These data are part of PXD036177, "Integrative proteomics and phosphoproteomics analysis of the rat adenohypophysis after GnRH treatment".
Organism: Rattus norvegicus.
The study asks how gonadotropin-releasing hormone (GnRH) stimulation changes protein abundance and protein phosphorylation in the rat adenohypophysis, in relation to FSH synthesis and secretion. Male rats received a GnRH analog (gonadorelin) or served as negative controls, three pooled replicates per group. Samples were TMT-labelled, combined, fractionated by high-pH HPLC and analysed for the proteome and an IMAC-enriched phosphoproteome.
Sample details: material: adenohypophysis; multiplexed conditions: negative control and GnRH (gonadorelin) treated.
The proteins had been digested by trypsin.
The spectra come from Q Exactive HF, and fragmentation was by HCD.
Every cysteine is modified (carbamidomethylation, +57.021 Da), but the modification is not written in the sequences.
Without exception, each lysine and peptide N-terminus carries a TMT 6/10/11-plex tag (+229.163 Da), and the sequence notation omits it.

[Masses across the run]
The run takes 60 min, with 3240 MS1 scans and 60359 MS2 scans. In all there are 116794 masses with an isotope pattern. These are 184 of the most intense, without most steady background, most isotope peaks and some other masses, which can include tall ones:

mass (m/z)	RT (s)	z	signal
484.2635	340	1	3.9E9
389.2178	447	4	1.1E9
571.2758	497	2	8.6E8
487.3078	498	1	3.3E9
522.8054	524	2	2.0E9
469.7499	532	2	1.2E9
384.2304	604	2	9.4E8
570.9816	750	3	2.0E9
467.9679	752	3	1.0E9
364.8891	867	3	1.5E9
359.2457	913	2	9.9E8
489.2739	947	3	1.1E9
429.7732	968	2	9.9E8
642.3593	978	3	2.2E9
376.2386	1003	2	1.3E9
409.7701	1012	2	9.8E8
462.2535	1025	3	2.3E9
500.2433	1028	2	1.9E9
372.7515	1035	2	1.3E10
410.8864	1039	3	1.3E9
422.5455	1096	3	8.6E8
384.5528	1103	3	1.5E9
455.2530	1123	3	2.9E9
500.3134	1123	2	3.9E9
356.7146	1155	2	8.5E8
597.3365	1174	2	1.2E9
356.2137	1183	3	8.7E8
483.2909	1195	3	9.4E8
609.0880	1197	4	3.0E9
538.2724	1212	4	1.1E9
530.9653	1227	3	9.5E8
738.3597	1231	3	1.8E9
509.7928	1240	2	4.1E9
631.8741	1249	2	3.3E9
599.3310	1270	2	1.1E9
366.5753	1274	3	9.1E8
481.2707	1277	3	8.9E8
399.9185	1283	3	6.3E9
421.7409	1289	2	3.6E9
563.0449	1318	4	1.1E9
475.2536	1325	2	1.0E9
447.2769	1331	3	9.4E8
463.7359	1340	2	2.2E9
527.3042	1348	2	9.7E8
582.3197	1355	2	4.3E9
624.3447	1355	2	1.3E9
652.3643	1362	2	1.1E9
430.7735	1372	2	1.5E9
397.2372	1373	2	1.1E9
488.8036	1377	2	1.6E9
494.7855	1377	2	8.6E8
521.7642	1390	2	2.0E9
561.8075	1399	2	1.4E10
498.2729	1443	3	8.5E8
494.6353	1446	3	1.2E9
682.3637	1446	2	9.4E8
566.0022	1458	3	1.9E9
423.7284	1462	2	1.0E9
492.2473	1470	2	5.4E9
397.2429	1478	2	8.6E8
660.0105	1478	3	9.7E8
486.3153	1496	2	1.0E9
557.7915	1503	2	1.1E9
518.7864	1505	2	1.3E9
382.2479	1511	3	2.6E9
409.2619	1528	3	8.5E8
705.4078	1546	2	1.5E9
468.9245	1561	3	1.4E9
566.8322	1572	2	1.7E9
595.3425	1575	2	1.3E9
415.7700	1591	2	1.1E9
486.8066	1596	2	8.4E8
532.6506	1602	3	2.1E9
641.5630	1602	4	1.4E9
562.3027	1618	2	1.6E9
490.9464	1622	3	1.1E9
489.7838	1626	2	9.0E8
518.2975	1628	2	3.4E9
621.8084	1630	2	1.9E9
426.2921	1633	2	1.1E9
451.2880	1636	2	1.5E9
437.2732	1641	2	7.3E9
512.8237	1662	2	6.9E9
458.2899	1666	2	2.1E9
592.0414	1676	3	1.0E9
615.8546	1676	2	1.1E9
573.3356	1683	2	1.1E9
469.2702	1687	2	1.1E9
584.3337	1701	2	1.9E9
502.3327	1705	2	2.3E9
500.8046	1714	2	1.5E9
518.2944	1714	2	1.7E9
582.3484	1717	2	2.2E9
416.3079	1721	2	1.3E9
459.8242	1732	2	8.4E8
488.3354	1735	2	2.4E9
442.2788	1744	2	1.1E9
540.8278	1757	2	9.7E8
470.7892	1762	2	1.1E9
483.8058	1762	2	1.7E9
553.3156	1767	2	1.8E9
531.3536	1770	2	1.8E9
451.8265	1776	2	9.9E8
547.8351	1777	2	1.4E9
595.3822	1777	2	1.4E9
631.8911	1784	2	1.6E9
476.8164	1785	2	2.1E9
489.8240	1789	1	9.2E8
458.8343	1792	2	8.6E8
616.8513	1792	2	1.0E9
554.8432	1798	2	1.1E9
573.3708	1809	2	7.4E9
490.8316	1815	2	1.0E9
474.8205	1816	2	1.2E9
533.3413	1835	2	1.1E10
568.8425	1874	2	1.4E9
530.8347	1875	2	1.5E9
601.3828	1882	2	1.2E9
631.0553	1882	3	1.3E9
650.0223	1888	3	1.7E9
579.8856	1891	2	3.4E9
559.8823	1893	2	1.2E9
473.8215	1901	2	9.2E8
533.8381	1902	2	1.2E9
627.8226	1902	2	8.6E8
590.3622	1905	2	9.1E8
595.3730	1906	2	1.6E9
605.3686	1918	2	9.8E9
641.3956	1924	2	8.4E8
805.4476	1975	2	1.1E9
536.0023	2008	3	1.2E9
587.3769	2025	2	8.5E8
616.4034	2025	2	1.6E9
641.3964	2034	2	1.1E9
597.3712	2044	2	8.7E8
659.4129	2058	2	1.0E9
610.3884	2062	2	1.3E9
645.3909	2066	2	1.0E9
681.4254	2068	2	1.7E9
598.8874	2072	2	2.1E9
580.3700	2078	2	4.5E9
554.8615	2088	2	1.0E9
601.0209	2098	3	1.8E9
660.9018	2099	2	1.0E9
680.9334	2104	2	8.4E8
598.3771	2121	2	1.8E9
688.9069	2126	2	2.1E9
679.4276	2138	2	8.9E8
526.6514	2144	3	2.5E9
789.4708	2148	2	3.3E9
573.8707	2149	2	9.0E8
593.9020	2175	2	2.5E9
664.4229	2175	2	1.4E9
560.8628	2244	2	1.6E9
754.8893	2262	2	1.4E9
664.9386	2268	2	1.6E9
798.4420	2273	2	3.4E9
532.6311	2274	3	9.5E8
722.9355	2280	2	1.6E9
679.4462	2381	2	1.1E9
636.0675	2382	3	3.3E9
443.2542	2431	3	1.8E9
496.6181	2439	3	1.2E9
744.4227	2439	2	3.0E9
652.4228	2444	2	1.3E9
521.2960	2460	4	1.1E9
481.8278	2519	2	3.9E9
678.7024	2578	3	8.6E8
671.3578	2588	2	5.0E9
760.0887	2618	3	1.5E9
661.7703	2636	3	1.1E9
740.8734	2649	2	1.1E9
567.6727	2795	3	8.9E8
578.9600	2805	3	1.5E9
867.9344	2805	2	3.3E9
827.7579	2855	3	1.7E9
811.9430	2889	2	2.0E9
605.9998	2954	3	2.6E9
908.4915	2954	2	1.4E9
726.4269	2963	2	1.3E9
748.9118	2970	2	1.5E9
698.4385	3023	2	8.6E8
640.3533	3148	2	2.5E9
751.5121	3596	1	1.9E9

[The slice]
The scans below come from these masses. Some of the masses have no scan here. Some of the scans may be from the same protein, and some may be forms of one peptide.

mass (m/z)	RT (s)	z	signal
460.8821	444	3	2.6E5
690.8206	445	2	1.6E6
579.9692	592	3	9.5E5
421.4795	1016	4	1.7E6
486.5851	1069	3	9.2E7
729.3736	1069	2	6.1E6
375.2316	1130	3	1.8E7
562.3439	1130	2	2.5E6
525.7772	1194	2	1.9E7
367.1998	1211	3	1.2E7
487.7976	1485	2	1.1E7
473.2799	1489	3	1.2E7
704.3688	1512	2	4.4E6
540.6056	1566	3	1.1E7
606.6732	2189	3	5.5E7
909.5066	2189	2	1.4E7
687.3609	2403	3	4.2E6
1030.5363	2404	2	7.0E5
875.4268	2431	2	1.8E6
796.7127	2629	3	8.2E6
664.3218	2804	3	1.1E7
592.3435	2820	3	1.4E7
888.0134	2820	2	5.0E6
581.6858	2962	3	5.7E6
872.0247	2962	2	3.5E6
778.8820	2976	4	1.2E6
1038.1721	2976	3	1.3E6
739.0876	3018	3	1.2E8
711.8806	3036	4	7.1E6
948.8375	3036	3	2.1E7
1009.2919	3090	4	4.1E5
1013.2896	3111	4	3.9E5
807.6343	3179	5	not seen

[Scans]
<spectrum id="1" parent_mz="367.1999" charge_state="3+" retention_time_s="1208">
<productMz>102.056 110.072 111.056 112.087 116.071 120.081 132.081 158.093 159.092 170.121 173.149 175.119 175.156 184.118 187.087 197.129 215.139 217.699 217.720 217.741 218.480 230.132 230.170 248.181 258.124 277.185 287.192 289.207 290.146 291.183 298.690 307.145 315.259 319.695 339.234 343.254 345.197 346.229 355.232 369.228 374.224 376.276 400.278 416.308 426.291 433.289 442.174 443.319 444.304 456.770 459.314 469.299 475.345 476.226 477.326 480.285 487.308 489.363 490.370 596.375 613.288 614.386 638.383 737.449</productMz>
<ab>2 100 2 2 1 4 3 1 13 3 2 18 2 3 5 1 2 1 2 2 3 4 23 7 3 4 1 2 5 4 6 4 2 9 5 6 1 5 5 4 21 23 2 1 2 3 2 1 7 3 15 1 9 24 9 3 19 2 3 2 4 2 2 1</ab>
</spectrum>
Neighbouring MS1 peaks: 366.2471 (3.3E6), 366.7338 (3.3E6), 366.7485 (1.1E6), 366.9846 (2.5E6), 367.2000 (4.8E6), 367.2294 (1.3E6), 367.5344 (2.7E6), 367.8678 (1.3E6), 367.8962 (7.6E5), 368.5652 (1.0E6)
Fragment annotation: {"y1+ +R": 175.119, "y2+ +D": 290.146, "y3+ +W": 476.226, "y4+ +H": 613.288, "y4++": 307.145, "b1+ +G": 287.192, "b2+ +S": 374.224, "b3+ +L": 487.308, "y1-NH3+": 158.093, "b3-H2O+": 469.299, "a2+": 346.229, "a3+": 459.314, "imm H": 110.072, "imm R-NH3": 112.087, "imm W": 159.092, "tag ion": 230.170}
Candidate: GSLHWDR, 99%

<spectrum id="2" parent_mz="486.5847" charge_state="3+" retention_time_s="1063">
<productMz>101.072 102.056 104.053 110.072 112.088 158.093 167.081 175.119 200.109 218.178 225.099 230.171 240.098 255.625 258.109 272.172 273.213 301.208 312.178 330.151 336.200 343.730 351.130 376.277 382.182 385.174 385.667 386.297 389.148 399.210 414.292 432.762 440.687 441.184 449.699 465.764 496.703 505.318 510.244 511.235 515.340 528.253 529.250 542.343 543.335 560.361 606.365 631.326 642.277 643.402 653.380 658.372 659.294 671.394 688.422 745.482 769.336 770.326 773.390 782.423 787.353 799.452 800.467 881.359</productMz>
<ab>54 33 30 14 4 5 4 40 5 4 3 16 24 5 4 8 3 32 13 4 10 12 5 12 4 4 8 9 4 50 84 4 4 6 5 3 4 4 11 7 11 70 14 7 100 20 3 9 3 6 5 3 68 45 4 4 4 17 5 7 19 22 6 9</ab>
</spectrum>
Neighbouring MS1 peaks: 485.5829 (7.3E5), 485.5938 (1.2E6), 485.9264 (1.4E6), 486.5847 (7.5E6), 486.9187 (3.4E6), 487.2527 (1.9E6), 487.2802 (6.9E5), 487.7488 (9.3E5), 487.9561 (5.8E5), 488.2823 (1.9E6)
Fragment annotation: {"y1+ +R": 175.119, "y2+ +H": 312.178, "y3+ +S": 399.210, "y3++": 200.109, "y4+ +E": 528.253, "y5+ +M": 659.294, "y5++": 330.151, "y6+ +Q": 787.353, "b1+ +A": 301.208, "b2+ +L": 414.292, "b3+ +E": 543.335, "b4+ +Q": 671.394, "b5+ +Q": 799.452, "y1-NH3+": 158.093, "y3-NH3+": 382.182, "y4-H2O+": 510.244, "y4-H2O++": 255.625, "y6-H2O+": 769.336, "y6-NH3+": 770.326, "y6-H2O++": 385.174, "y6-NH3++": 385.667, "y7-NH3++": 449.699, "b4-H2O+": 653.380, "b5-NH3+": 782.423, "a1+": 273.213, "a2+": 386.297, "a3+": 515.340, "a4+": 643.402, "internal-SH": 225.099, "internal-EQ-H2O": 240.098, "internal-EQ": 258.109, "internal-QME": 389.148, "imm Q": 101.072, "imm E": 102.056, "imm M": 104.053, "imm H": 110.072, "imm R-NH3": 112.088, "tag ion": 230.171}
Candidate: ALEQQMESHR, 99%

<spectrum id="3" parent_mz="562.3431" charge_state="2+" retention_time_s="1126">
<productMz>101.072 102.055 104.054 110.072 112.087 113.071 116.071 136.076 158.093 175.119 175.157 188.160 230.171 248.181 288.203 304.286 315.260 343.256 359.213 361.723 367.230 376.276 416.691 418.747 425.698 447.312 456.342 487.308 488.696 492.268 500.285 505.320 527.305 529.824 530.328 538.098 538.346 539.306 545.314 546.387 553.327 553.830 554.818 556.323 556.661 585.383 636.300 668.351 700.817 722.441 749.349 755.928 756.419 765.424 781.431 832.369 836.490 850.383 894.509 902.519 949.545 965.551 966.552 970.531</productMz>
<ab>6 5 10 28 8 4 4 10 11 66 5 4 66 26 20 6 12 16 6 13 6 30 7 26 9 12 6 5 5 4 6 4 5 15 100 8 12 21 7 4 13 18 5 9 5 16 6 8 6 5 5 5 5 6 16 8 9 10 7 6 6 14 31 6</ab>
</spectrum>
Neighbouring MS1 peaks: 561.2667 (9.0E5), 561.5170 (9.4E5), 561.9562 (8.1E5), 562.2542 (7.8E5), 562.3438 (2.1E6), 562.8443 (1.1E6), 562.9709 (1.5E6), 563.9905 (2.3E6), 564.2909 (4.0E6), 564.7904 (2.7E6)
Fragment annotation: {"y1+ +R": 175.119, "y2+ +I": 288.203, "y4+ +HN": 539.306, "y5+ +E": 668.351, "y6+ +I": 781.431, "b1+ +I": 343.256, "b2+ +I": 456.342, "b3+ +E": 585.383, "b4+ +H": 722.441, "b4++": 361.723, "b5+ +N": 836.490, "b5++": 418.747, "y1-NH3+": 158.093, "a1+": 315.260, "precursor-NH3++": 553.830, "imm E": 102.055, "imm H": 110.072, "imm R-NH3": 112.087, "tag ion": 230.171}
Candidate: IIEHNIR, 98%

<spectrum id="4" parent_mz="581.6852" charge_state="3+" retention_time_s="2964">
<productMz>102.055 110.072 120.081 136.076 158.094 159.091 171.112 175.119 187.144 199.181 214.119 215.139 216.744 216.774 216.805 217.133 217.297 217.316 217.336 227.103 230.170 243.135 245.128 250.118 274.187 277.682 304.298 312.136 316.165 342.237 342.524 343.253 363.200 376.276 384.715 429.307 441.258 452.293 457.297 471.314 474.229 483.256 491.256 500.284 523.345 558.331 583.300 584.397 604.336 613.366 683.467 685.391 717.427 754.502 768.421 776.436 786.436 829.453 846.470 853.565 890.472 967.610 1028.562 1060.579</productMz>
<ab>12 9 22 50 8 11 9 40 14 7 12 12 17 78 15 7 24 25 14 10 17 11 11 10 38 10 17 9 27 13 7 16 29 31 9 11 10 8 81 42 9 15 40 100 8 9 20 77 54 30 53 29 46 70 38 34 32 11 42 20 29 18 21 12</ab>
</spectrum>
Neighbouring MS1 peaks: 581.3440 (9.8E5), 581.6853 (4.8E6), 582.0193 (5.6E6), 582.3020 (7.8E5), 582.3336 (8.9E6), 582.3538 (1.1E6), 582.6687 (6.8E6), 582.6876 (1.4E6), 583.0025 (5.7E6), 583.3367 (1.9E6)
Fragment annotation: {"y1+ +R": 175.119, "y2+ +V": 274.187, "y4+ +PE": 500.284, "y5+ +I": 613.366, "y6+ +Y": 776.436, "y7+ +N": 890.472, "y9+ +AV": 1060.579, "b1+ +I": 343.253, "b2+ +Q": 471.314, "b3+ +L": 584.397, "b4+ +V": 683.467, "b5+ +A": 754.502, "b6+ +V": 853.565, "b7+ +N": 967.610, "y1-NH3+": 158.094, "y4-NH3+": 483.256, "internal-VA": 171.112, "internal-VN": 214.119, "internal-PE": 227.103, "imm E": 102.055, "imm Y": 136.076, "tag ion": 230.170}
Candidate: IQLVAVNYIPEVR, 99%
Looks chimeric with: NIPMTLELLQSTR (3+, m/z 582.33): y3+ 363.200, b2+ 457.297, y4+ 491.256, b4+ 685.391, y6+ 717.427, b5+ 786.436, y7+ 846.470, b7+ 1028.562

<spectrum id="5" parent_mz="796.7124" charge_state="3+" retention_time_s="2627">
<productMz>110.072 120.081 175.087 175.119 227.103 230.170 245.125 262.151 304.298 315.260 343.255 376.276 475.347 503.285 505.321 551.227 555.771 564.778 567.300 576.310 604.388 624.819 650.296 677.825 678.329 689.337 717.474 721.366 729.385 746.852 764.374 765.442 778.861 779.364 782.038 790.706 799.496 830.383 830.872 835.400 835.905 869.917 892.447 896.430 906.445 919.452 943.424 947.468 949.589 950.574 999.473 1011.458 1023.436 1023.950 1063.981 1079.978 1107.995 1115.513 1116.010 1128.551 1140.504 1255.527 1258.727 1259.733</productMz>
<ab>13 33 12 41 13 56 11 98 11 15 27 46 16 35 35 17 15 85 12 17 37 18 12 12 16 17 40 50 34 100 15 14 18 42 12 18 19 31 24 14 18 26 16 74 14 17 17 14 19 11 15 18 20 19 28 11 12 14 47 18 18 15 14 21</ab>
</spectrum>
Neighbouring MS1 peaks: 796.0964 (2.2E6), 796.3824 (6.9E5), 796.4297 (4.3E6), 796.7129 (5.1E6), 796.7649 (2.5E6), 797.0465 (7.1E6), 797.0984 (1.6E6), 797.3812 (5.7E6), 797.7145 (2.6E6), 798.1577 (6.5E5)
Fragment annotation: {"y1+ +R": 175.119, "y2+ +S": 262.151, "y4+ +CE": 551.227, "y5+ +V": 650.296, "y7+ +VF": 896.430, "y8+ +D": 1011.458, "y9+ +E": 1140.504, "y10+ +D": 1255.527, "y13++ +TFR": 830.383, "y15++ +PE": 943.424, "y16++ +C": 1023.436, "b1+ +L": 343.255, "b2+ +C": 503.285, "b4+ +PE": 729.385, "b7++ +TFR": 567.300, "b8++ +D": 624.819, "b9++ +E": 689.337, "b10++ +D": 746.852, "b12++ +VF": 869.917, "b13++ +V": 919.452, "b14++ +C": 999.473, "b15++ +E": 1063.981, "y2-NH3+": 245.125, "y6-H2O+": 779.364, "a1+": 315.260, "precursor-H2O+++": 790.706, "internal-PE": 227.103, "imm F": 120.081, "tag ion": 230.170}
Candidate: LCPETFRDEDVFVCESR, 99%

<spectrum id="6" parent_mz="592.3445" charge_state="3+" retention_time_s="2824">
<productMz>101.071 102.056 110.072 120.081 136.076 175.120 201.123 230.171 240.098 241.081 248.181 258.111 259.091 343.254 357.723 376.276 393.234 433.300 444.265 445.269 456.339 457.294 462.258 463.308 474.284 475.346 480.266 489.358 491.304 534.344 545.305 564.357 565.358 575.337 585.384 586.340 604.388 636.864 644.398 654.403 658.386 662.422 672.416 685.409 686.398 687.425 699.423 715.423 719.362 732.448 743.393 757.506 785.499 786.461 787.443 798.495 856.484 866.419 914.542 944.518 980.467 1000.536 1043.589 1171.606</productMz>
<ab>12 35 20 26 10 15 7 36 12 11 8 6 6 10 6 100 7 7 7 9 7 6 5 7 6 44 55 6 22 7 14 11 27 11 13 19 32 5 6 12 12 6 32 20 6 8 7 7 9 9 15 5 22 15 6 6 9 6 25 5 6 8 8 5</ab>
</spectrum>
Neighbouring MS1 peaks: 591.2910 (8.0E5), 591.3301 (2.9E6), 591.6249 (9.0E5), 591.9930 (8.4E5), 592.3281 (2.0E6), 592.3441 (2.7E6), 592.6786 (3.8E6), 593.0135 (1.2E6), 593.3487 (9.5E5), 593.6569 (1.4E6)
Fragment annotation: {"y1+ +K": 376.276, "y2+ +V": 475.346, "y3+ +E": 604.388, "y4+ +Q": 732.448, "b1+ +L": 343.254, "b2+ +L": 456.339, "b3+ +E": 585.384, "b4+ +S": 672.416, "b5+ +L": 785.499, "b6+ +E": 914.542, "b7+ +E": 1043.589, "y4-NH3+": 715.423, "y4-H2O++": 357.723, "b4-H2O+": 654.403, "a5+": 757.506, "precursor-H2O+++": 586.340, "imm Q": 101.071, "imm E": 102.056, "tag ion": 230.171}
Candidate: LLESLEEQEVK, 99%

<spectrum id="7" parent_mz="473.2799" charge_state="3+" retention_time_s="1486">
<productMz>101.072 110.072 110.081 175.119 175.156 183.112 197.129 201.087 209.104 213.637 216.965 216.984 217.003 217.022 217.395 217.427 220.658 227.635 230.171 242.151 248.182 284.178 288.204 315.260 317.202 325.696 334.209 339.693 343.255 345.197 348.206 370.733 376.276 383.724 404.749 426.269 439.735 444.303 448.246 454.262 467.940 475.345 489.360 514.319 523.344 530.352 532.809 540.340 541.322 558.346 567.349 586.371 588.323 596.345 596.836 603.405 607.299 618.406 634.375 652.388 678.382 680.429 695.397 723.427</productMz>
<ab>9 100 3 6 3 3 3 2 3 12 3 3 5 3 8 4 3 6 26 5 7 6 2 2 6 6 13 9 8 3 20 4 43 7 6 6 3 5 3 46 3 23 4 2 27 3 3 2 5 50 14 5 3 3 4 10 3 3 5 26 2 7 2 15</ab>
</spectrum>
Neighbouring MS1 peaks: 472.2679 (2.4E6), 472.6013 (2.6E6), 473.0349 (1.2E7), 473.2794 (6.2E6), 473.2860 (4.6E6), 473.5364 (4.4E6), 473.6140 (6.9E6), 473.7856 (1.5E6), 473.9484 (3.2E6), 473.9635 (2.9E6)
Fragment annotation: {"y1+ +K": 376.276, "y2+ +F": 523.344, "y3+ +E": 652.388, "y4+ +A": 723.427, "b1+ +L": 343.255, "b2+ +T": 444.303, "b3+ +N": 558.346, "b4++ +H": 348.206, "b5++ +A": 383.724, "b6++ +E": 448.246, "y3-H2O+": 634.375, "b3-H2O+": 540.340, "b3-NH3+": 541.322, "b4-NH3+": 678.382, "b4-NH3++": 339.693, "b6-NH3++": 439.735, "a1+": 315.260, "a3+": 530.352, "internal-AE": 201.087, "internal-HA": 209.104, "imm H": 110.072, "tag ion": 230.171}
Candidate: LTNHAEFK, 99%

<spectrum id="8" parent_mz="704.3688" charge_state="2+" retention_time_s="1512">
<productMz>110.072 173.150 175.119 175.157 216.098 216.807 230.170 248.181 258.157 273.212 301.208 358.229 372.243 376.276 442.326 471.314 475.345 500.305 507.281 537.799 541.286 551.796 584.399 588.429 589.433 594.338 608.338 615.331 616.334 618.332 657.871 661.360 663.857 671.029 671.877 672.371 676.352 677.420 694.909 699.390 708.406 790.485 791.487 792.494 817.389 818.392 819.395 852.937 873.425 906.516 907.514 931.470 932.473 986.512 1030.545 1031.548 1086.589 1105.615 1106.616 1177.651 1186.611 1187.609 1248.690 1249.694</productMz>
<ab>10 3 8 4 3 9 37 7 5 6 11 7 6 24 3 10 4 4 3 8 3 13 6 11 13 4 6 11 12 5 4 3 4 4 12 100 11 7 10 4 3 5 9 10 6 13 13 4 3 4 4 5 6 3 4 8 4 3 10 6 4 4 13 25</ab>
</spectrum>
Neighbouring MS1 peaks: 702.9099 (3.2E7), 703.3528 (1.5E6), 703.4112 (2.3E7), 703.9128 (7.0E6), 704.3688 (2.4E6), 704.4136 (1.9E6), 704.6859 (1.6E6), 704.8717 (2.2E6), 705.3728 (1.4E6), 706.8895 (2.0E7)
Fragment annotation: {"y1+ +R": 175.119, "b1+ +Q": 358.229, "b2+ +L": 471.314, "b3+ +I": 584.399, "y7-CH4SO+": 873.425, "y8-CH4SO+": 986.512, "precursor-CH4SO++": 672.371, "tag ion": 230.170}
Candidate: QLIM[Oxidation]QNEMR, 50% / QLIMQNEM[Oxidation]R, 40%

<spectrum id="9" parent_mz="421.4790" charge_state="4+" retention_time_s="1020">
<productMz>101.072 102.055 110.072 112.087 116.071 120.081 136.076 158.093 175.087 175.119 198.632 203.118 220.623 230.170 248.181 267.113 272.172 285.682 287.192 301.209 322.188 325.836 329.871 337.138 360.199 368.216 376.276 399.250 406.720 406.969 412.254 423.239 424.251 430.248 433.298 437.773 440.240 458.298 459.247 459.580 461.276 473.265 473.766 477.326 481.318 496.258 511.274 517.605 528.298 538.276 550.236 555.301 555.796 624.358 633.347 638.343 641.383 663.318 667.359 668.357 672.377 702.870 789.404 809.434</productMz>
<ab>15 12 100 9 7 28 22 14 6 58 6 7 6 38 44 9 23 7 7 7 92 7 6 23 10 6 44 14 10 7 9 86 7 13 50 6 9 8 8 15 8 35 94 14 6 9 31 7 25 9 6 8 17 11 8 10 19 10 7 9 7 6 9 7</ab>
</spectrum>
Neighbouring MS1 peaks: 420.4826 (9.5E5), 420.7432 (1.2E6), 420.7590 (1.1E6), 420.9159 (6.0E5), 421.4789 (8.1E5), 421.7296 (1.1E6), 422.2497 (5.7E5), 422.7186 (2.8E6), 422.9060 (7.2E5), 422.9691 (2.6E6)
Fragment annotation: {"y1+ +K": 376.276, "y2+ +T": 477.326, "b1+ +A": 301.209, "b2+ +E": 430.248, "b4+ +IE": 672.377, "b5+ +H": 809.434, "b7++ +HE": 538.276, "y4-H2O++": 360.199, "imm E": 102.055, "imm H": 110.072, "tag ion": 230.170}
Candidate: AEIEHHEMTK, 99%

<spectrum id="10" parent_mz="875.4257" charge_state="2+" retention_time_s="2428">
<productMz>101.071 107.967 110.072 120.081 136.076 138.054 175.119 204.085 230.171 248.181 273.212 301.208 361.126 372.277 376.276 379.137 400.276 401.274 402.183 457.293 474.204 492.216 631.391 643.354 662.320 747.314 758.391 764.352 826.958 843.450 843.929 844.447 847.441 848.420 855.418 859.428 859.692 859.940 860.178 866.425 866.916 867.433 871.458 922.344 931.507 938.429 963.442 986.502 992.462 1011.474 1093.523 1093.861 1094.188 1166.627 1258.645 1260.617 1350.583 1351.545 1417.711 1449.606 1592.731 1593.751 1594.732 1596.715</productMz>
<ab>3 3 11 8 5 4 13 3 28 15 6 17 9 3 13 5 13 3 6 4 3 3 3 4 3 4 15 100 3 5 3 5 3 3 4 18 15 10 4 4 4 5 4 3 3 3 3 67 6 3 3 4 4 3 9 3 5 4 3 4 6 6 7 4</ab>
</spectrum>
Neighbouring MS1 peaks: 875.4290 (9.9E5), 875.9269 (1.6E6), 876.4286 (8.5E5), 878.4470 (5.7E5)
Fragment annotation: {"y1+ +R": 175.119, "y6+": 764.352, "y8+ +LD": 992.462, "y12+": 1350.583, "b1+ +A": 301.208, "b2+ +V": 400.276, "b3+ +G": 457.293, "b6+ +GED": 758.391, "b8+ +LD": 986.502, "a1+": 273.212, "a2+": 372.277, "precursor-H2O++": 866.425, "precursor-NH3++": 866.916, "imm Q": 101.071, "imm F": 120.081, "tag ion": 230.171}
Candidate: AVGGEDLDPFGCQR, 99%

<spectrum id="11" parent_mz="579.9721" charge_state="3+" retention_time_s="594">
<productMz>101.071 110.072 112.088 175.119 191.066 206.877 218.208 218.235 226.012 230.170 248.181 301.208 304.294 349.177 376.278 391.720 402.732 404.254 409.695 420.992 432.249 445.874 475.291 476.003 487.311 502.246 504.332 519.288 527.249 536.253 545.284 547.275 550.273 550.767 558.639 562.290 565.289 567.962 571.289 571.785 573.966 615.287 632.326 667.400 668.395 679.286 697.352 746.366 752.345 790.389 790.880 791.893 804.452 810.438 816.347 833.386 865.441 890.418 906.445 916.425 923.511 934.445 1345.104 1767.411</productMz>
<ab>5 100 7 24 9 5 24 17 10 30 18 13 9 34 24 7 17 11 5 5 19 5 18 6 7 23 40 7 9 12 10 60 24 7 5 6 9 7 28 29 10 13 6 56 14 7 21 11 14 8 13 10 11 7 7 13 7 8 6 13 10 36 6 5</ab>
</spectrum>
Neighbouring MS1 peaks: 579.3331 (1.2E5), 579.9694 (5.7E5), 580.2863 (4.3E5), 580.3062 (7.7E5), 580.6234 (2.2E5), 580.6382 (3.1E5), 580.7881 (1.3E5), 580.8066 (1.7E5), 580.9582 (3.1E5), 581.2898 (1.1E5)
Fragment annotation: {"y1+ +K": 376.278, "y2+ +Q": 504.332, "y3+ +Y": 667.400, "y4+ +H": 804.452, "y4++": 402.732, "b5+": 545.284, "b6+ +S": 632.326, "b7+ +N": 746.366, "b8+ +S": 833.386, "b9+ +T": 934.445, "b10++ +H": 536.253, "y2-NH3+": 487.311, "b9-H2O+": 916.425, "b10-H2O++": 527.249, "a9+": 906.445, "precursor-H2O+++": 573.966, "imm Q": 101.071, "imm H": 110.072, "tag ion": 230.170}
Candidate: GGGGSSNSTHYQK, 95%

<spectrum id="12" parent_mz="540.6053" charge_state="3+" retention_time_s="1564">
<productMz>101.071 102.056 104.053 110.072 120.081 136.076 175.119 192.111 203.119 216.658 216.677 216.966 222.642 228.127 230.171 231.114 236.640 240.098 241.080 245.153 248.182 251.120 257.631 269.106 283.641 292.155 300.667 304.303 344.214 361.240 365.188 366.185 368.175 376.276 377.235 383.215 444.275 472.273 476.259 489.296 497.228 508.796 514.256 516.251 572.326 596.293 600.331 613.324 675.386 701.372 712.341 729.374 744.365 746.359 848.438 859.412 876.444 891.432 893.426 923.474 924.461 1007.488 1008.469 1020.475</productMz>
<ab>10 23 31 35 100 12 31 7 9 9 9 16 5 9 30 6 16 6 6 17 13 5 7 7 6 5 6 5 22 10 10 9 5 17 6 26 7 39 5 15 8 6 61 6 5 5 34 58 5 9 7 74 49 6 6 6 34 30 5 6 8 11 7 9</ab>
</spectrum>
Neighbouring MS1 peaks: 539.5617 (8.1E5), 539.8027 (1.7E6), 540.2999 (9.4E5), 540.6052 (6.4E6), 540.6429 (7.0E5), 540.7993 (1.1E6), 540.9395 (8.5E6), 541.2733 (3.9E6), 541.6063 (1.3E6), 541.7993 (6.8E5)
Fragment annotation: {"y1+ +R": 175.119, "y3+ +HA": 383.215, "y3++": 192.111, "y4+ +M": 514.256, "y4++": 257.631, "y5+ +V": 613.324, "y6+ +M": 744.365, "y7+ +F": 891.432, "y8+ +E": 1020.475, "b1+ +N": 344.214, "b2+ +Q": 472.273, "b3+ +Q": 600.331, "b4+ +E": 729.374, "b5+ +F": 876.444, "b6+ +M": 1007.488, "y3-NH3+": 366.185, "y4-NH3+": 497.228, "y5-NH3+": 596.293, "b4-NH3+": 712.341, "b5-NH3+": 859.412, "a2+": 444.275, "internal-MV-CO": 203.119, "internal-MV": 231.114, "internal-MH": 269.106, "internal-VMH": 368.175, "imm Q": 101.071, "imm E": 102.056, "imm M": 104.053, "imm H": 110.072, "imm F": 120.081, "tag ion": 230.171}
Candidate: NQQEFMVMHAR, 99%

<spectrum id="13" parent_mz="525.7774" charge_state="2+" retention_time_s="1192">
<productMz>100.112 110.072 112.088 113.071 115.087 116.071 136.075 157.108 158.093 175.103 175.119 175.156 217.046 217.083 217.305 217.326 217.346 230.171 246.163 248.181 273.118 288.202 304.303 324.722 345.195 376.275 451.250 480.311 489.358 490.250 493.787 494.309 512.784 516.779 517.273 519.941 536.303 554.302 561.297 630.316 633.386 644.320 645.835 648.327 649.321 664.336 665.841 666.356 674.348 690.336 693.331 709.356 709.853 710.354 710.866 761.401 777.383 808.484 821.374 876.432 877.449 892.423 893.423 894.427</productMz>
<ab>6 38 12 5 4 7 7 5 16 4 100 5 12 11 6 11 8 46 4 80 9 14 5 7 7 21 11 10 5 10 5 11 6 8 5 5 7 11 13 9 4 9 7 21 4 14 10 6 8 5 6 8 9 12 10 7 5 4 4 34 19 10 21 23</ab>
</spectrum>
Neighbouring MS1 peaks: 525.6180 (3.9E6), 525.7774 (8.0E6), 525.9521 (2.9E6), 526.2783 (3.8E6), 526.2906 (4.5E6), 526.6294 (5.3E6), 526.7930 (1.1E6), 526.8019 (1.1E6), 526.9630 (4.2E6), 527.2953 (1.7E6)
Fragment annotation: {"y1+ +R": 175.119, "y6+": 690.336, "b2+ +ME": 490.250, "b3+ +A": 561.297, "b4+ +S": 648.327, "b5+ +I": 761.401, "b6+ +D": 876.432, "y1-H2O+": 157.108, "y1-NH3+": 158.093, "y2-NH3+": 273.118, "b4-H2O+": 630.316, "precursor-H2O++": 516.779, "precursor-NH3++": 517.273, "imm R-NH3": 112.088, "tag ion": 230.171}
Candidate: MEASIDR, 98%

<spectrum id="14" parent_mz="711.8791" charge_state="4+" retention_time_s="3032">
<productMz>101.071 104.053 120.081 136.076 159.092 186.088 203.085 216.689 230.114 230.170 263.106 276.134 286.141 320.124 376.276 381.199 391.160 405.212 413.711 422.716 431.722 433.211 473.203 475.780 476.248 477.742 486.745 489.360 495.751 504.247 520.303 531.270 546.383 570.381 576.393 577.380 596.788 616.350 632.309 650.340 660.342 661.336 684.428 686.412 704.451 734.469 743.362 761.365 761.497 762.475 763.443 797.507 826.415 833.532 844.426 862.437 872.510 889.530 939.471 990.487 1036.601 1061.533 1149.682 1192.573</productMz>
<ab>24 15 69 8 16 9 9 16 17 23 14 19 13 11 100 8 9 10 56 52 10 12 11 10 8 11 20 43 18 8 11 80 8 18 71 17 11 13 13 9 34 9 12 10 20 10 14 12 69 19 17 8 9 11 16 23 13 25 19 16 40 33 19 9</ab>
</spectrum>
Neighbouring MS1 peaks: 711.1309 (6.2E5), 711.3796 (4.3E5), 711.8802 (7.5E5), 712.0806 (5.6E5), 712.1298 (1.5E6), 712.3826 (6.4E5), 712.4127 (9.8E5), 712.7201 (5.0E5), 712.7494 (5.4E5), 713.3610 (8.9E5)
Fragment annotation: {"y1+ +K": 376.276, "y2+ +L": 489.360, "y3+ +S": 576.393, "y4+ +Q": 704.451, "y6+ +QG": 889.530, "y7+ +F": 1036.601, "y8+ +I": 1149.682, "b4+": 660.342, "b6+ +TT": 862.437, "b7+ +Q": 990.487, "b8+ +A": 1061.533, "b9+ +M": 1192.573, "y6-NH3+": 872.510, "b6-H2O+": 844.426, "internal-QG": 186.088, "internal-AM": 203.085, "internal-TQ": 230.114, "internal-FQ": 276.134, "internal-DGI": 286.141, "internal-FDG": 320.124, "internal-AFDG": 391.160, "internal-FDGI": 433.211, "imm Q": 101.071, "imm M": 104.053, "imm F": 120.081, "tag ion": 230.170}
Candidate: SVDETTQAMAFDGIIFQGQSLK, 99%

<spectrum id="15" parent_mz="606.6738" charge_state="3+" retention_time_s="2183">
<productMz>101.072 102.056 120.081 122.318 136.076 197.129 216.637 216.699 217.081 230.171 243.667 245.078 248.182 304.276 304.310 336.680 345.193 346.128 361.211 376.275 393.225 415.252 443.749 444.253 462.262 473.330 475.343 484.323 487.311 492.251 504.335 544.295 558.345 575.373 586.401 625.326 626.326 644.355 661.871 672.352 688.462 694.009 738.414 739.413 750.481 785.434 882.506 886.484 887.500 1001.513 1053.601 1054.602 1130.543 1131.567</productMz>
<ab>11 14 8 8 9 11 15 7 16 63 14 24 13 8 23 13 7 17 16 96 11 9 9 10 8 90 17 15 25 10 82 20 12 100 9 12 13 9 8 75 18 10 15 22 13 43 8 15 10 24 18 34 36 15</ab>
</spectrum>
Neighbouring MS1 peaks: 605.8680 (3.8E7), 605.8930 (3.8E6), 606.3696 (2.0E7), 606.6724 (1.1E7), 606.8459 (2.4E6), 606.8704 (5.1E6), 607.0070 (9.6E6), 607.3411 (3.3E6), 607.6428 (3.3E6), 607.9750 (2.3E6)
Fragment annotation: {"y1+ +K": 376.275, "y2+ +Q": 504.335, "y3+ +A": 575.373, "y4+ +L": 688.462, "b2+ +AN": 415.252, "b3+ +E": 544.295, "b4+ +Q": 672.352, "b5+ +L": 785.434, "b6+ +T": 886.484, "b7+ +D": 1001.513, "y2-NH3+": 487.311, "y3-NH3+": 558.345, "a4+": 644.355, "internal-TD": 217.081, "internal-DE": 245.078, "internal-TDE": 346.128, "imm Q": 101.072, "imm E": 102.056, "tag ion": 230.171}
Candidate: ANEQLTDELAQK, 99%

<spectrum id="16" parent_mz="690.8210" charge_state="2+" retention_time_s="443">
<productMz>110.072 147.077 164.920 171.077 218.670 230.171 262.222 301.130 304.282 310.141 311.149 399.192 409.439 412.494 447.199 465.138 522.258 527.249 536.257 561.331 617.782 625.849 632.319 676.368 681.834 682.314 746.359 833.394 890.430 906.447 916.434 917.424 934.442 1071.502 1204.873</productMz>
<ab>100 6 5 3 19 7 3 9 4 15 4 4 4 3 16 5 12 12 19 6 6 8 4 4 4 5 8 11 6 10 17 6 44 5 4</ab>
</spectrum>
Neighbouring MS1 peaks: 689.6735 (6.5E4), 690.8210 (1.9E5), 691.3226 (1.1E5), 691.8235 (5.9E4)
Relative to scan 11, this peptide measures about 357.27 Da lighter. Recurring here: scan 11's b6+, b7+, b8+, b9+ and b10++. Moved by the same mass: scan 11's y3+ to 310.141 (y2+ here).
Fragment annotation: {"y1+ +Q": 147.077, "y2+ +Y": 310.141, "y3+ +H": 447.199, "b6+": 632.319, "b7+ +N": 746.359, "b8+ +S": 833.394, "b9+ +T": 934.442, "b10+ +H": 1071.502, "b10++": 536.257, "b11++ +Y": 617.782, "b9-H2O+": 916.434, "b9-NH3+": 917.424, "b10-H2O++": 527.249, "a9+": 906.447, "precursor-NH3++": 682.314, "internal-HY": 301.130, "imm H": 110.072, "tag ion": 230.171}
Candidate: GGGGSSNSTHYQ, 99%

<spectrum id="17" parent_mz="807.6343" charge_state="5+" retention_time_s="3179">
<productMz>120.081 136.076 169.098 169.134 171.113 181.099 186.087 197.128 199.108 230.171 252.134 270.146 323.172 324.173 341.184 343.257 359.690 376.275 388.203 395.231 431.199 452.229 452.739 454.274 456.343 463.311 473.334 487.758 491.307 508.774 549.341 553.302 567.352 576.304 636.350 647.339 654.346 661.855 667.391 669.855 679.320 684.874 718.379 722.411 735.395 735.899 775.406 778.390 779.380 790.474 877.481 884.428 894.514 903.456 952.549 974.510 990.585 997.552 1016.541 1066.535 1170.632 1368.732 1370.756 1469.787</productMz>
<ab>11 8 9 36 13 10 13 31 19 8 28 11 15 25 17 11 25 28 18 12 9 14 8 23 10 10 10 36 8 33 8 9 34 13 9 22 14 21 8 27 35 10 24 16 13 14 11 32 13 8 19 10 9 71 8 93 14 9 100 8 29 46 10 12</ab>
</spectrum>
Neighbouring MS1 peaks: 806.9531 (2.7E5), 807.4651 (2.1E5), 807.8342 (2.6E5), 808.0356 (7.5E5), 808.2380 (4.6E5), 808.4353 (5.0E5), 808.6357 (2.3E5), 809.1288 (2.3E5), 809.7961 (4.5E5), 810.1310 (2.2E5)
Fragment annotation: {"y6+": 679.320, "y7+ +V": 778.390, "y9+ +PV": 974.510, "y9++": 487.758, "y11+ +PV": 1170.632, "y12++ +T": 636.350, "y13+ +P": 1368.732, "y13++": 684.874, "y14++ +T": 735.395, "b3+ +AM[Oxidation]Q": 576.304, "b4+ +A": 647.339, "b5+ +A": 718.379, "b6+ +G": 775.406, "b7+ +Q": 903.456, "b8+ +I": 1016.541, "b13+": 1469.787, "b8-CH4SO+": 952.549, "internal-PA": 169.098, "internal-PV-CO": 169.134, "internal-GL": 171.113, "internal-PT-H2O": 181.099, "internal-GQ": 186.087, "internal-PV": 197.128, "internal-PT": 199.108, "internal-PAT-H2O": 252.134, "internal-PAT": 270.146, "internal-PATA": 341.184, "internal-PTPV": 395.231, "internal-PTMT": 431.199, "internal-PVPVVG": 549.341, "internal-PDGLAV": 553.302, "internal-PATALL": 567.352, "tag ion": 230.171, "y14++ iso1": 735.899}
Candidate: AM[Oxidation]QAAGQIPATALLPTMTPDGLAVTPTPVPVVGSQMTR, 90%

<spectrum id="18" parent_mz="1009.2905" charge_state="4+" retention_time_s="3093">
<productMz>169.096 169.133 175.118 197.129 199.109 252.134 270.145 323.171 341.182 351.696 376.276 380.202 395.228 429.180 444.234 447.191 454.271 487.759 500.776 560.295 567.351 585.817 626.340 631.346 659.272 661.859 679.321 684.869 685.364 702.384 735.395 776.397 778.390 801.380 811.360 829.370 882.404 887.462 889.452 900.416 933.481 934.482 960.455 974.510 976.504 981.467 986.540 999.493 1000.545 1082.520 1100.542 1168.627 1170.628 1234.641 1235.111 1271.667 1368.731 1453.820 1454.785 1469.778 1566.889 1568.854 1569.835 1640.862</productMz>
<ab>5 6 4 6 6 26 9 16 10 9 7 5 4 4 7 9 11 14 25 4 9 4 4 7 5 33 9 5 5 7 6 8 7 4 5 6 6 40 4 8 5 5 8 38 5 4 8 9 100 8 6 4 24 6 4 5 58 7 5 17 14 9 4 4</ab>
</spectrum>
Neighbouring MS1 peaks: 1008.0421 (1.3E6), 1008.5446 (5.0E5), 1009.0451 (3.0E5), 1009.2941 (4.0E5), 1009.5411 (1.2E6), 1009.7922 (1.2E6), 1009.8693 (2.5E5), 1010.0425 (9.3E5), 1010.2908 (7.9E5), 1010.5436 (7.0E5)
Same neutral mass as scan 17, at another charge. A modification may sit on another residue here, which would move the fragments between the two sites. The peaks in common include that scan's y6+, y7+, y9+, y9++, y11+, y13+, y13++ and y14++.
Fragment annotation: {"y1+ +R": 175.118, "y6+": 679.321, "y7+ +V": 778.390, "y9+ +PV": 974.510, "y9++": 487.759, "y11+ +PV": 1170.628, "y11++": 585.817, "y12+ +T": 1271.667, "y13+ +P": 1368.731, "y13++": 684.869, "y14+ +T": 1469.778, "y14++": 735.395, "y15+ +V": 1568.854, "y24++": 1234.641, "b4+": 631.346, "b5+ +A": 702.384, "b7+ +GQ": 887.462, "b8+ +I": 1000.545, "b10+ +PA": 1168.627, "b13+ +TAL": 1453.820, "b14+ +L": 1566.889, "b5-NH3+": 685.364, "internal-PA": 169.096, "internal-PV-CO": 169.133, "internal-PV": 197.129, "internal-PT": 199.109, "internal-PAT-H2O": 252.134, "internal-PAT": 270.145, "internal-PATA": 341.182, "internal-PTPV": 395.228, "internal-PTM[Oxidation]T": 447.191, "internal-PATALL": 567.351, "internal-PTM[Oxidation]TPD": 659.272}
Candidate: AMQAAGQIPATALLPTM[Oxidation]TPDGLAVTPTPVPVVGSQMTR, 90%

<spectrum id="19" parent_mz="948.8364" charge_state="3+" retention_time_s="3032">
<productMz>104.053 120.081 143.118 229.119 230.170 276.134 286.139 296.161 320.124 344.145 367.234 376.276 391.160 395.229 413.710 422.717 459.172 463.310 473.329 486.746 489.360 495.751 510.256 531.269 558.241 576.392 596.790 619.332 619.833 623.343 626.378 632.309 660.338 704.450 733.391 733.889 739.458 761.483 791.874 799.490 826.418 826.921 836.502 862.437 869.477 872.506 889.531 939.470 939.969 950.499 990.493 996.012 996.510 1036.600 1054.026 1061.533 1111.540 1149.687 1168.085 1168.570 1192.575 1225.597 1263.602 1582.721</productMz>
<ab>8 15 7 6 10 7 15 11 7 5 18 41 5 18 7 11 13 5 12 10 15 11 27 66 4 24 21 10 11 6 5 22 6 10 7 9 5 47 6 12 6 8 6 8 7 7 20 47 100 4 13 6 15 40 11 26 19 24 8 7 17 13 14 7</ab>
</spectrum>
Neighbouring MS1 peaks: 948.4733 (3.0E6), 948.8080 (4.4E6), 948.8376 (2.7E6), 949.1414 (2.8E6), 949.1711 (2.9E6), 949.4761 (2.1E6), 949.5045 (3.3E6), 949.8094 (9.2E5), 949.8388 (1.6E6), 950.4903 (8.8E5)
The same neutral mass as scan 14, in a different charge state and at about the same time. Recurring here: scan 14's b9+, y1+, y2+, y3+, y4+, y6+, y7+ and y8+.
Fragment annotation: {"y1+ +K": 376.276, "y2+ +L": 489.360, "y3+ +S": 576.392, "y4+ +Q": 704.450, "y6+ +QG": 889.531, "y7+ +F": 1036.600, "y8+ +I": 1149.687, "b4+": 660.338, "b6+ +TT": 862.437, "b7+ +Q": 990.493, "b8+ +A": 1061.533, "b9+ +M": 1192.575, "b10+ +A": 1263.602, "b13+ +FDG": 1582.721, "y6-NH3+": 872.506, "internal-DGI": 286.139, "internal-FDG": 320.124, "internal-VDE": 344.145, "internal-AFDG": 391.160, "imm M": 104.053, "imm F": 120.081, "tag ion": 230.170}
Candidate: SVDETTQAMAFDGIIFQGQSLK, 99%

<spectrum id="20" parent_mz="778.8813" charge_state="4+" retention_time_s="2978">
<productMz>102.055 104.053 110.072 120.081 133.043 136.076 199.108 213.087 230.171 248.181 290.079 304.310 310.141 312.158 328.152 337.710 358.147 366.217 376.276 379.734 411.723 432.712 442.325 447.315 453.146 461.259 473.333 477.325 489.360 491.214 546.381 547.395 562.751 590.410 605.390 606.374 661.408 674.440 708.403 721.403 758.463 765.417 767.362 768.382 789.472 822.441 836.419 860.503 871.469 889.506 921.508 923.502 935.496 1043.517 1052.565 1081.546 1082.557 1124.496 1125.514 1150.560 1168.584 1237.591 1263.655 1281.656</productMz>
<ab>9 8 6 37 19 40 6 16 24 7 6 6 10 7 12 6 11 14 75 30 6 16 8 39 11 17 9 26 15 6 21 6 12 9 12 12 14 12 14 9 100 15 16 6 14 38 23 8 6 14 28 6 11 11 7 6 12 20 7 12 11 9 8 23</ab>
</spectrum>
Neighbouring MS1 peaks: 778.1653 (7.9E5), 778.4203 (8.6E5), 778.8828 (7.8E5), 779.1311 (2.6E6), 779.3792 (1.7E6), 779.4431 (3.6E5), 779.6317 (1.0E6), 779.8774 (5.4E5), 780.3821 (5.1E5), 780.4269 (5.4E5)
Fragment annotation: {"y1+ +K": 376.276, "y2+ +A": 447.315, "y3+ +V": 546.381, "y4+ +D": 661.408, "y5+ +P": 758.463, "y5++": 379.734, "y6+ +M": 889.506, "y7+ +Y": 1052.565, "b2+ +VL": 442.325, "b3+ +Y": 605.390, "b4+ +C": 765.417, "b5+ +G": 822.441, "b6+ +V": 921.508, "b7+ +C": 1081.546, "b8+ +S": 1168.584, "b9+ +L": 1281.656, "b8-H2O+": 1150.560, "b9-H2O+": 1263.655, "internal-PT": 199.108, "internal-PD": 213.087, "internal-CE": 290.079, "internal-PTE-H2O": 310.141, "internal-PDV": 312.158, "internal-PTE": 328.152, "internal-EYC": 453.146, "internal-PTEY": 491.214, "imm E": 102.055, "imm M": 104.053, "imm C(cam)": 133.043, "imm Y": 136.076, "tag ion": 230.171}
Candidate: VLYCGVCSLPTEYCEYMPDVAK, 99%

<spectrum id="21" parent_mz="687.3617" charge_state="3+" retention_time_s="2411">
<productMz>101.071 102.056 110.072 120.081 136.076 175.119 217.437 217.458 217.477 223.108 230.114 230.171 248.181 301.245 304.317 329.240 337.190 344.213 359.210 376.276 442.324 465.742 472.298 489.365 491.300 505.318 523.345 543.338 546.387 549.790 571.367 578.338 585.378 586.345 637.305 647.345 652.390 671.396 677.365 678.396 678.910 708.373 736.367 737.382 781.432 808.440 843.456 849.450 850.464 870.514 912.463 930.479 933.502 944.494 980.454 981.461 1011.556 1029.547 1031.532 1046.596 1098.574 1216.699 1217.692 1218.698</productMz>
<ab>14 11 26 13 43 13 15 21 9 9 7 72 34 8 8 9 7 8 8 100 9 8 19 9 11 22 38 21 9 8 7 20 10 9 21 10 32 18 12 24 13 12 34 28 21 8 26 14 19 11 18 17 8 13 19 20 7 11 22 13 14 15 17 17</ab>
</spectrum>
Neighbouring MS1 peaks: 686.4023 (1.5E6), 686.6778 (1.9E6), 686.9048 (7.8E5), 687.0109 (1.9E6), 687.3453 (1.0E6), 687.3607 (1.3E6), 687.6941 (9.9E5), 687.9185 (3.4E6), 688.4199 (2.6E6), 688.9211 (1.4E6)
Fragment annotation: {"y1+ +K": 376.276, "y2+ +F": 523.345, "y3+ +E": 652.390, "y4+ +E": 781.432, "y5+ +Y": 944.494, "y6+ +S": 1031.532, "b1+ +E": 359.210, "b2+ +I": 472.298, "b3+ +A": 543.338, "b4+ +Q": 671.396, "b7+ +GDS": 930.479, "b8+ +V": 1029.547, "b7-H2O+": 912.463, "b9-H2O+": 1098.574, "imm Q": 101.071, "imm E": 102.056, "imm F": 120.081, "imm Y": 136.076, "tag ion": 230.171}
Candidate: EIAQGDSVSYEEFK, 99%

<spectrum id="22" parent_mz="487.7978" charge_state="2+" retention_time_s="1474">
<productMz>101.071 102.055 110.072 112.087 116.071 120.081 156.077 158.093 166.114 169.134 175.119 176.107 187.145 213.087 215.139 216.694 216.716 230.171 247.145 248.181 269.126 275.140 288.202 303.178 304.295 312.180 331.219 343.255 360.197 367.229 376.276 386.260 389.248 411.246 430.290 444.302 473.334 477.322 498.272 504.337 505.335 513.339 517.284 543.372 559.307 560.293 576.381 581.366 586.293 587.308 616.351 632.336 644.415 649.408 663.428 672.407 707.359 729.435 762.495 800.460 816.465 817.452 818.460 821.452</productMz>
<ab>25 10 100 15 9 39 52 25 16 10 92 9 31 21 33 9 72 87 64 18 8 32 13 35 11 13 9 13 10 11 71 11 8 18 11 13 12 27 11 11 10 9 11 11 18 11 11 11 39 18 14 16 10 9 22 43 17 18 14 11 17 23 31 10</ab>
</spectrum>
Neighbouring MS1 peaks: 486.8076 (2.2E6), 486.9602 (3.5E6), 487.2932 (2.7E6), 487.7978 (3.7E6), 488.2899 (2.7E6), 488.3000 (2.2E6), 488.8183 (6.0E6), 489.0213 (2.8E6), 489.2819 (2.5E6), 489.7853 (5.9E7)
Fragment annotation: {"y1+ +R": 175.119, "y3+ +GA": 303.178, "y6+ +SLE": 632.336, "b1+ +L": 343.255, "b2+ +S": 430.290, "b3+ +L": 543.372, "b4+ +E": 672.407, "b5+ +G": 729.435, "y1-NH3+": 158.093, "a4+": 644.415, "imm E": 102.055, "imm R-NH3": 112.087, "tag ion": 230.171}
Candidate: LSLEGAR, 98%

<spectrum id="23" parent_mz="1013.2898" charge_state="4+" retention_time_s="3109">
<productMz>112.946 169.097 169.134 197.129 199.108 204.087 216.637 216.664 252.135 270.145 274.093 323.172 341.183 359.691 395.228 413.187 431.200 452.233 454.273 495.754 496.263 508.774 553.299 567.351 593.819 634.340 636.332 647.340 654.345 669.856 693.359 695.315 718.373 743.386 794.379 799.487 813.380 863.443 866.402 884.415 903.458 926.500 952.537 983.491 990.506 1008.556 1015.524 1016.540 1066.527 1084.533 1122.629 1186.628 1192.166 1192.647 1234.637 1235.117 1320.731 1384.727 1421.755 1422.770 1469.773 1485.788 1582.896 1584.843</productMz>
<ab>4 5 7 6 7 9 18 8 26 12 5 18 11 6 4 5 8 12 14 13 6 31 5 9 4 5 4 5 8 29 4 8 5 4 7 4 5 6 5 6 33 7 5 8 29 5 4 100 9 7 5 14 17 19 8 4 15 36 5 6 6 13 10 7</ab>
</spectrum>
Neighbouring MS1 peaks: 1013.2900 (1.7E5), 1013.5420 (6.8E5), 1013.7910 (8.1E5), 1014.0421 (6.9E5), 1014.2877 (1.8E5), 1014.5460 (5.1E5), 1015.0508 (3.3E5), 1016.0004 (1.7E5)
Relative to scan 17, this peptide measures about 15.99 Da heavier. Recurring here: scan 17's b4+, b5+, b7+ and b8+. Shifted by that mass, divided by the ion's charge: that scan's y6+ to 695.315, y7+ to 794.379, y9+ to 990.506, y9++ to 495.754, y11+ to 1186.628.
Fragment annotation: {"y6+": 695.315, "y7+ +V": 794.379, "y9+ +PV": 990.506, "y9++": 495.754, "y11+ +PV": 1186.628, "y11++": 593.819, "y13+ +PT": 1384.727, "y14+ +T": 1485.788, "y14++": 743.386, "y15+ +V": 1584.843, "y24++": 1234.637, "b4+": 647.340, "b5+ +A": 718.373, "b7+ +GQ": 903.458, "b8+ +I": 1016.540, "b14+": 1582.896, "y11-CH4SO+": 1122.629, "y13-CH4SO+": 1320.731, "b8-CH4SO+": 952.537, "internal-PA": 169.097, "internal-PV-CO": 169.134, "internal-PV": 197.129, "internal-PT": 199.108, "internal-PAT-H2O": 252.135, "internal-PAT": 270.145, "internal-PATA": 341.183, "internal-PTPV": 395.228, "internal-PTMT": 431.200, "internal-PDGLAV": 553.299, "internal-PATALL": 567.351}
Candidate: AM[Oxidation]QAAGQIPATALLPTMTPDGLAVTPTPVPVVGSQM[Oxidation]TR, 90%

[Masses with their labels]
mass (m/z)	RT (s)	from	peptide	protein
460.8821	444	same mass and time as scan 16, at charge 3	GGGGSSNSTHYQ	Kif5c
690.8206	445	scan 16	GGGGSSNSTHYQ	Kif5c
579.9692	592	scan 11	GGGGSSNSTHYQK	Kif5c
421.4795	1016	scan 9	AEIEHHEMTK	Protein polybromo-1 (A6KG07)
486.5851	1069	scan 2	ALEQQMESHR	Kif5c
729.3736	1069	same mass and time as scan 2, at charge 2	ALEQQMESHR	Kif5c
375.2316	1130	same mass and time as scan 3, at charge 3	IIEHNIR	Protein polybromo-1 (A6KG07)
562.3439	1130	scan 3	IIEHNIR	Protein polybromo-1 (A6KG07)
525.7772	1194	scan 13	MEASIDR	Gng2
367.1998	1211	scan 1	GSLHWDR	Protein polybromo-1 (A6KG07)
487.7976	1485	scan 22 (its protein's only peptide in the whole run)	LSLEGAR	C9h6orf132 (rests on one peptide)
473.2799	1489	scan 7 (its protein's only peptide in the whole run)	LTNHAEFK	Wdr47 (rests on one peptide)
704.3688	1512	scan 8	QLIM[Oxidation]QNEMR (site uncertain)	Plgrkt
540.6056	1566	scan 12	NQQEFMVMHAR	Plgrkt
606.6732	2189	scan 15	ANEQLTDELAQK	Kif5c
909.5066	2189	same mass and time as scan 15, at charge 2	ANEQLTDELAQK	Kif5c
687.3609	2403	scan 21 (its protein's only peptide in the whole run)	EIAQGDSVSYEEFK	Lpcat2 (rests on one peptide)
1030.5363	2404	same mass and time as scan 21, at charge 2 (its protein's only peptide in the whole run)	EIAQGDSVSYEEFK	Lpcat2 (rests on one peptide)
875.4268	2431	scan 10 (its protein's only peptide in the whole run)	AVGGEDLDPFGCQR	Psmf1 (rests on one peptide)
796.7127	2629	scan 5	LCPETFRDEDVFVCESR	Protein polybromo-1 (A6KG07)
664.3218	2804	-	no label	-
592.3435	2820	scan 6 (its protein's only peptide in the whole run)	LLESLEEQEVK	Ankrd46 (rests on one peptide)
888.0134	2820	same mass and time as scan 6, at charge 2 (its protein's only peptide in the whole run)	LLESLEEQEVK	Ankrd46 (rests on one peptide)
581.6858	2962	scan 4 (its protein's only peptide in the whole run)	IQLVAVNYIPEVR	Dctn4 (rests on one peptide)
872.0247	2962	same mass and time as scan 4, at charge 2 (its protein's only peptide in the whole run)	IQLVAVNYIPEVR	Dctn4 (rests on one peptide)
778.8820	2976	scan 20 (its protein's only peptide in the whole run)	VLYCGVCSLPTEYCEYMPDVAK	Denr (rests on one peptide)
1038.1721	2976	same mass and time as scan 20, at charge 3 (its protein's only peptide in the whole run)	VLYCGVCSLPTEYCEYMPDVAK	Denr (rests on one peptide)
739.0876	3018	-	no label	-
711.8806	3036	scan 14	SVDETTQAMAFDGIIFQGQSLK	U2af2
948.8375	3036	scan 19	SVDETTQAMAFDGIIFQGQSLK	U2af2
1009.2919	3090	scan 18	AMQAAGQIPATALLPTM[Oxidation]TPDGLAVTPTPVPVVGSQMTR	U2af2
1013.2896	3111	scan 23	AM[Oxidation]QAAGQIPATALLPTMTPDGLAVTPTPVPVVGSQM[Oxidation]TR	U2af2
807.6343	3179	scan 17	AM[Oxidation]QAAGQIPATALLPTMTPDGLAVTPTPVPVVGSQMTR	U2af2

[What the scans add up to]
- Scans 1, 3, 5 and 9: 4 peptides of Protein polybromo-1 (rCG_42310, A6KG07). These scans cover residues 252-261, 505-511, 981-997 and 1692-1698 of its 1894 residues.
- Scans 2, 11, 15 and 16: 4 peptides of Kinesin heavy chain isoform 5C (Kif5c, P56536). These scans cover residues 510-521, 701-710 and 943-955 of its 955 residues.
- Scans 8 and 12: 2 peptides of Plasminogen receptor (KT) (Plgrkt, D4ACN8). These scans cover residues 15-25 and 31-39 of its 147 residues.
- Scans 14, 17, 18, 19 and 23: 2 peptides of Splicing factor U2AF subunit (U2af2, F2Z3T9). These scans cover residues 109-146 and 204-225 of its 475 residues.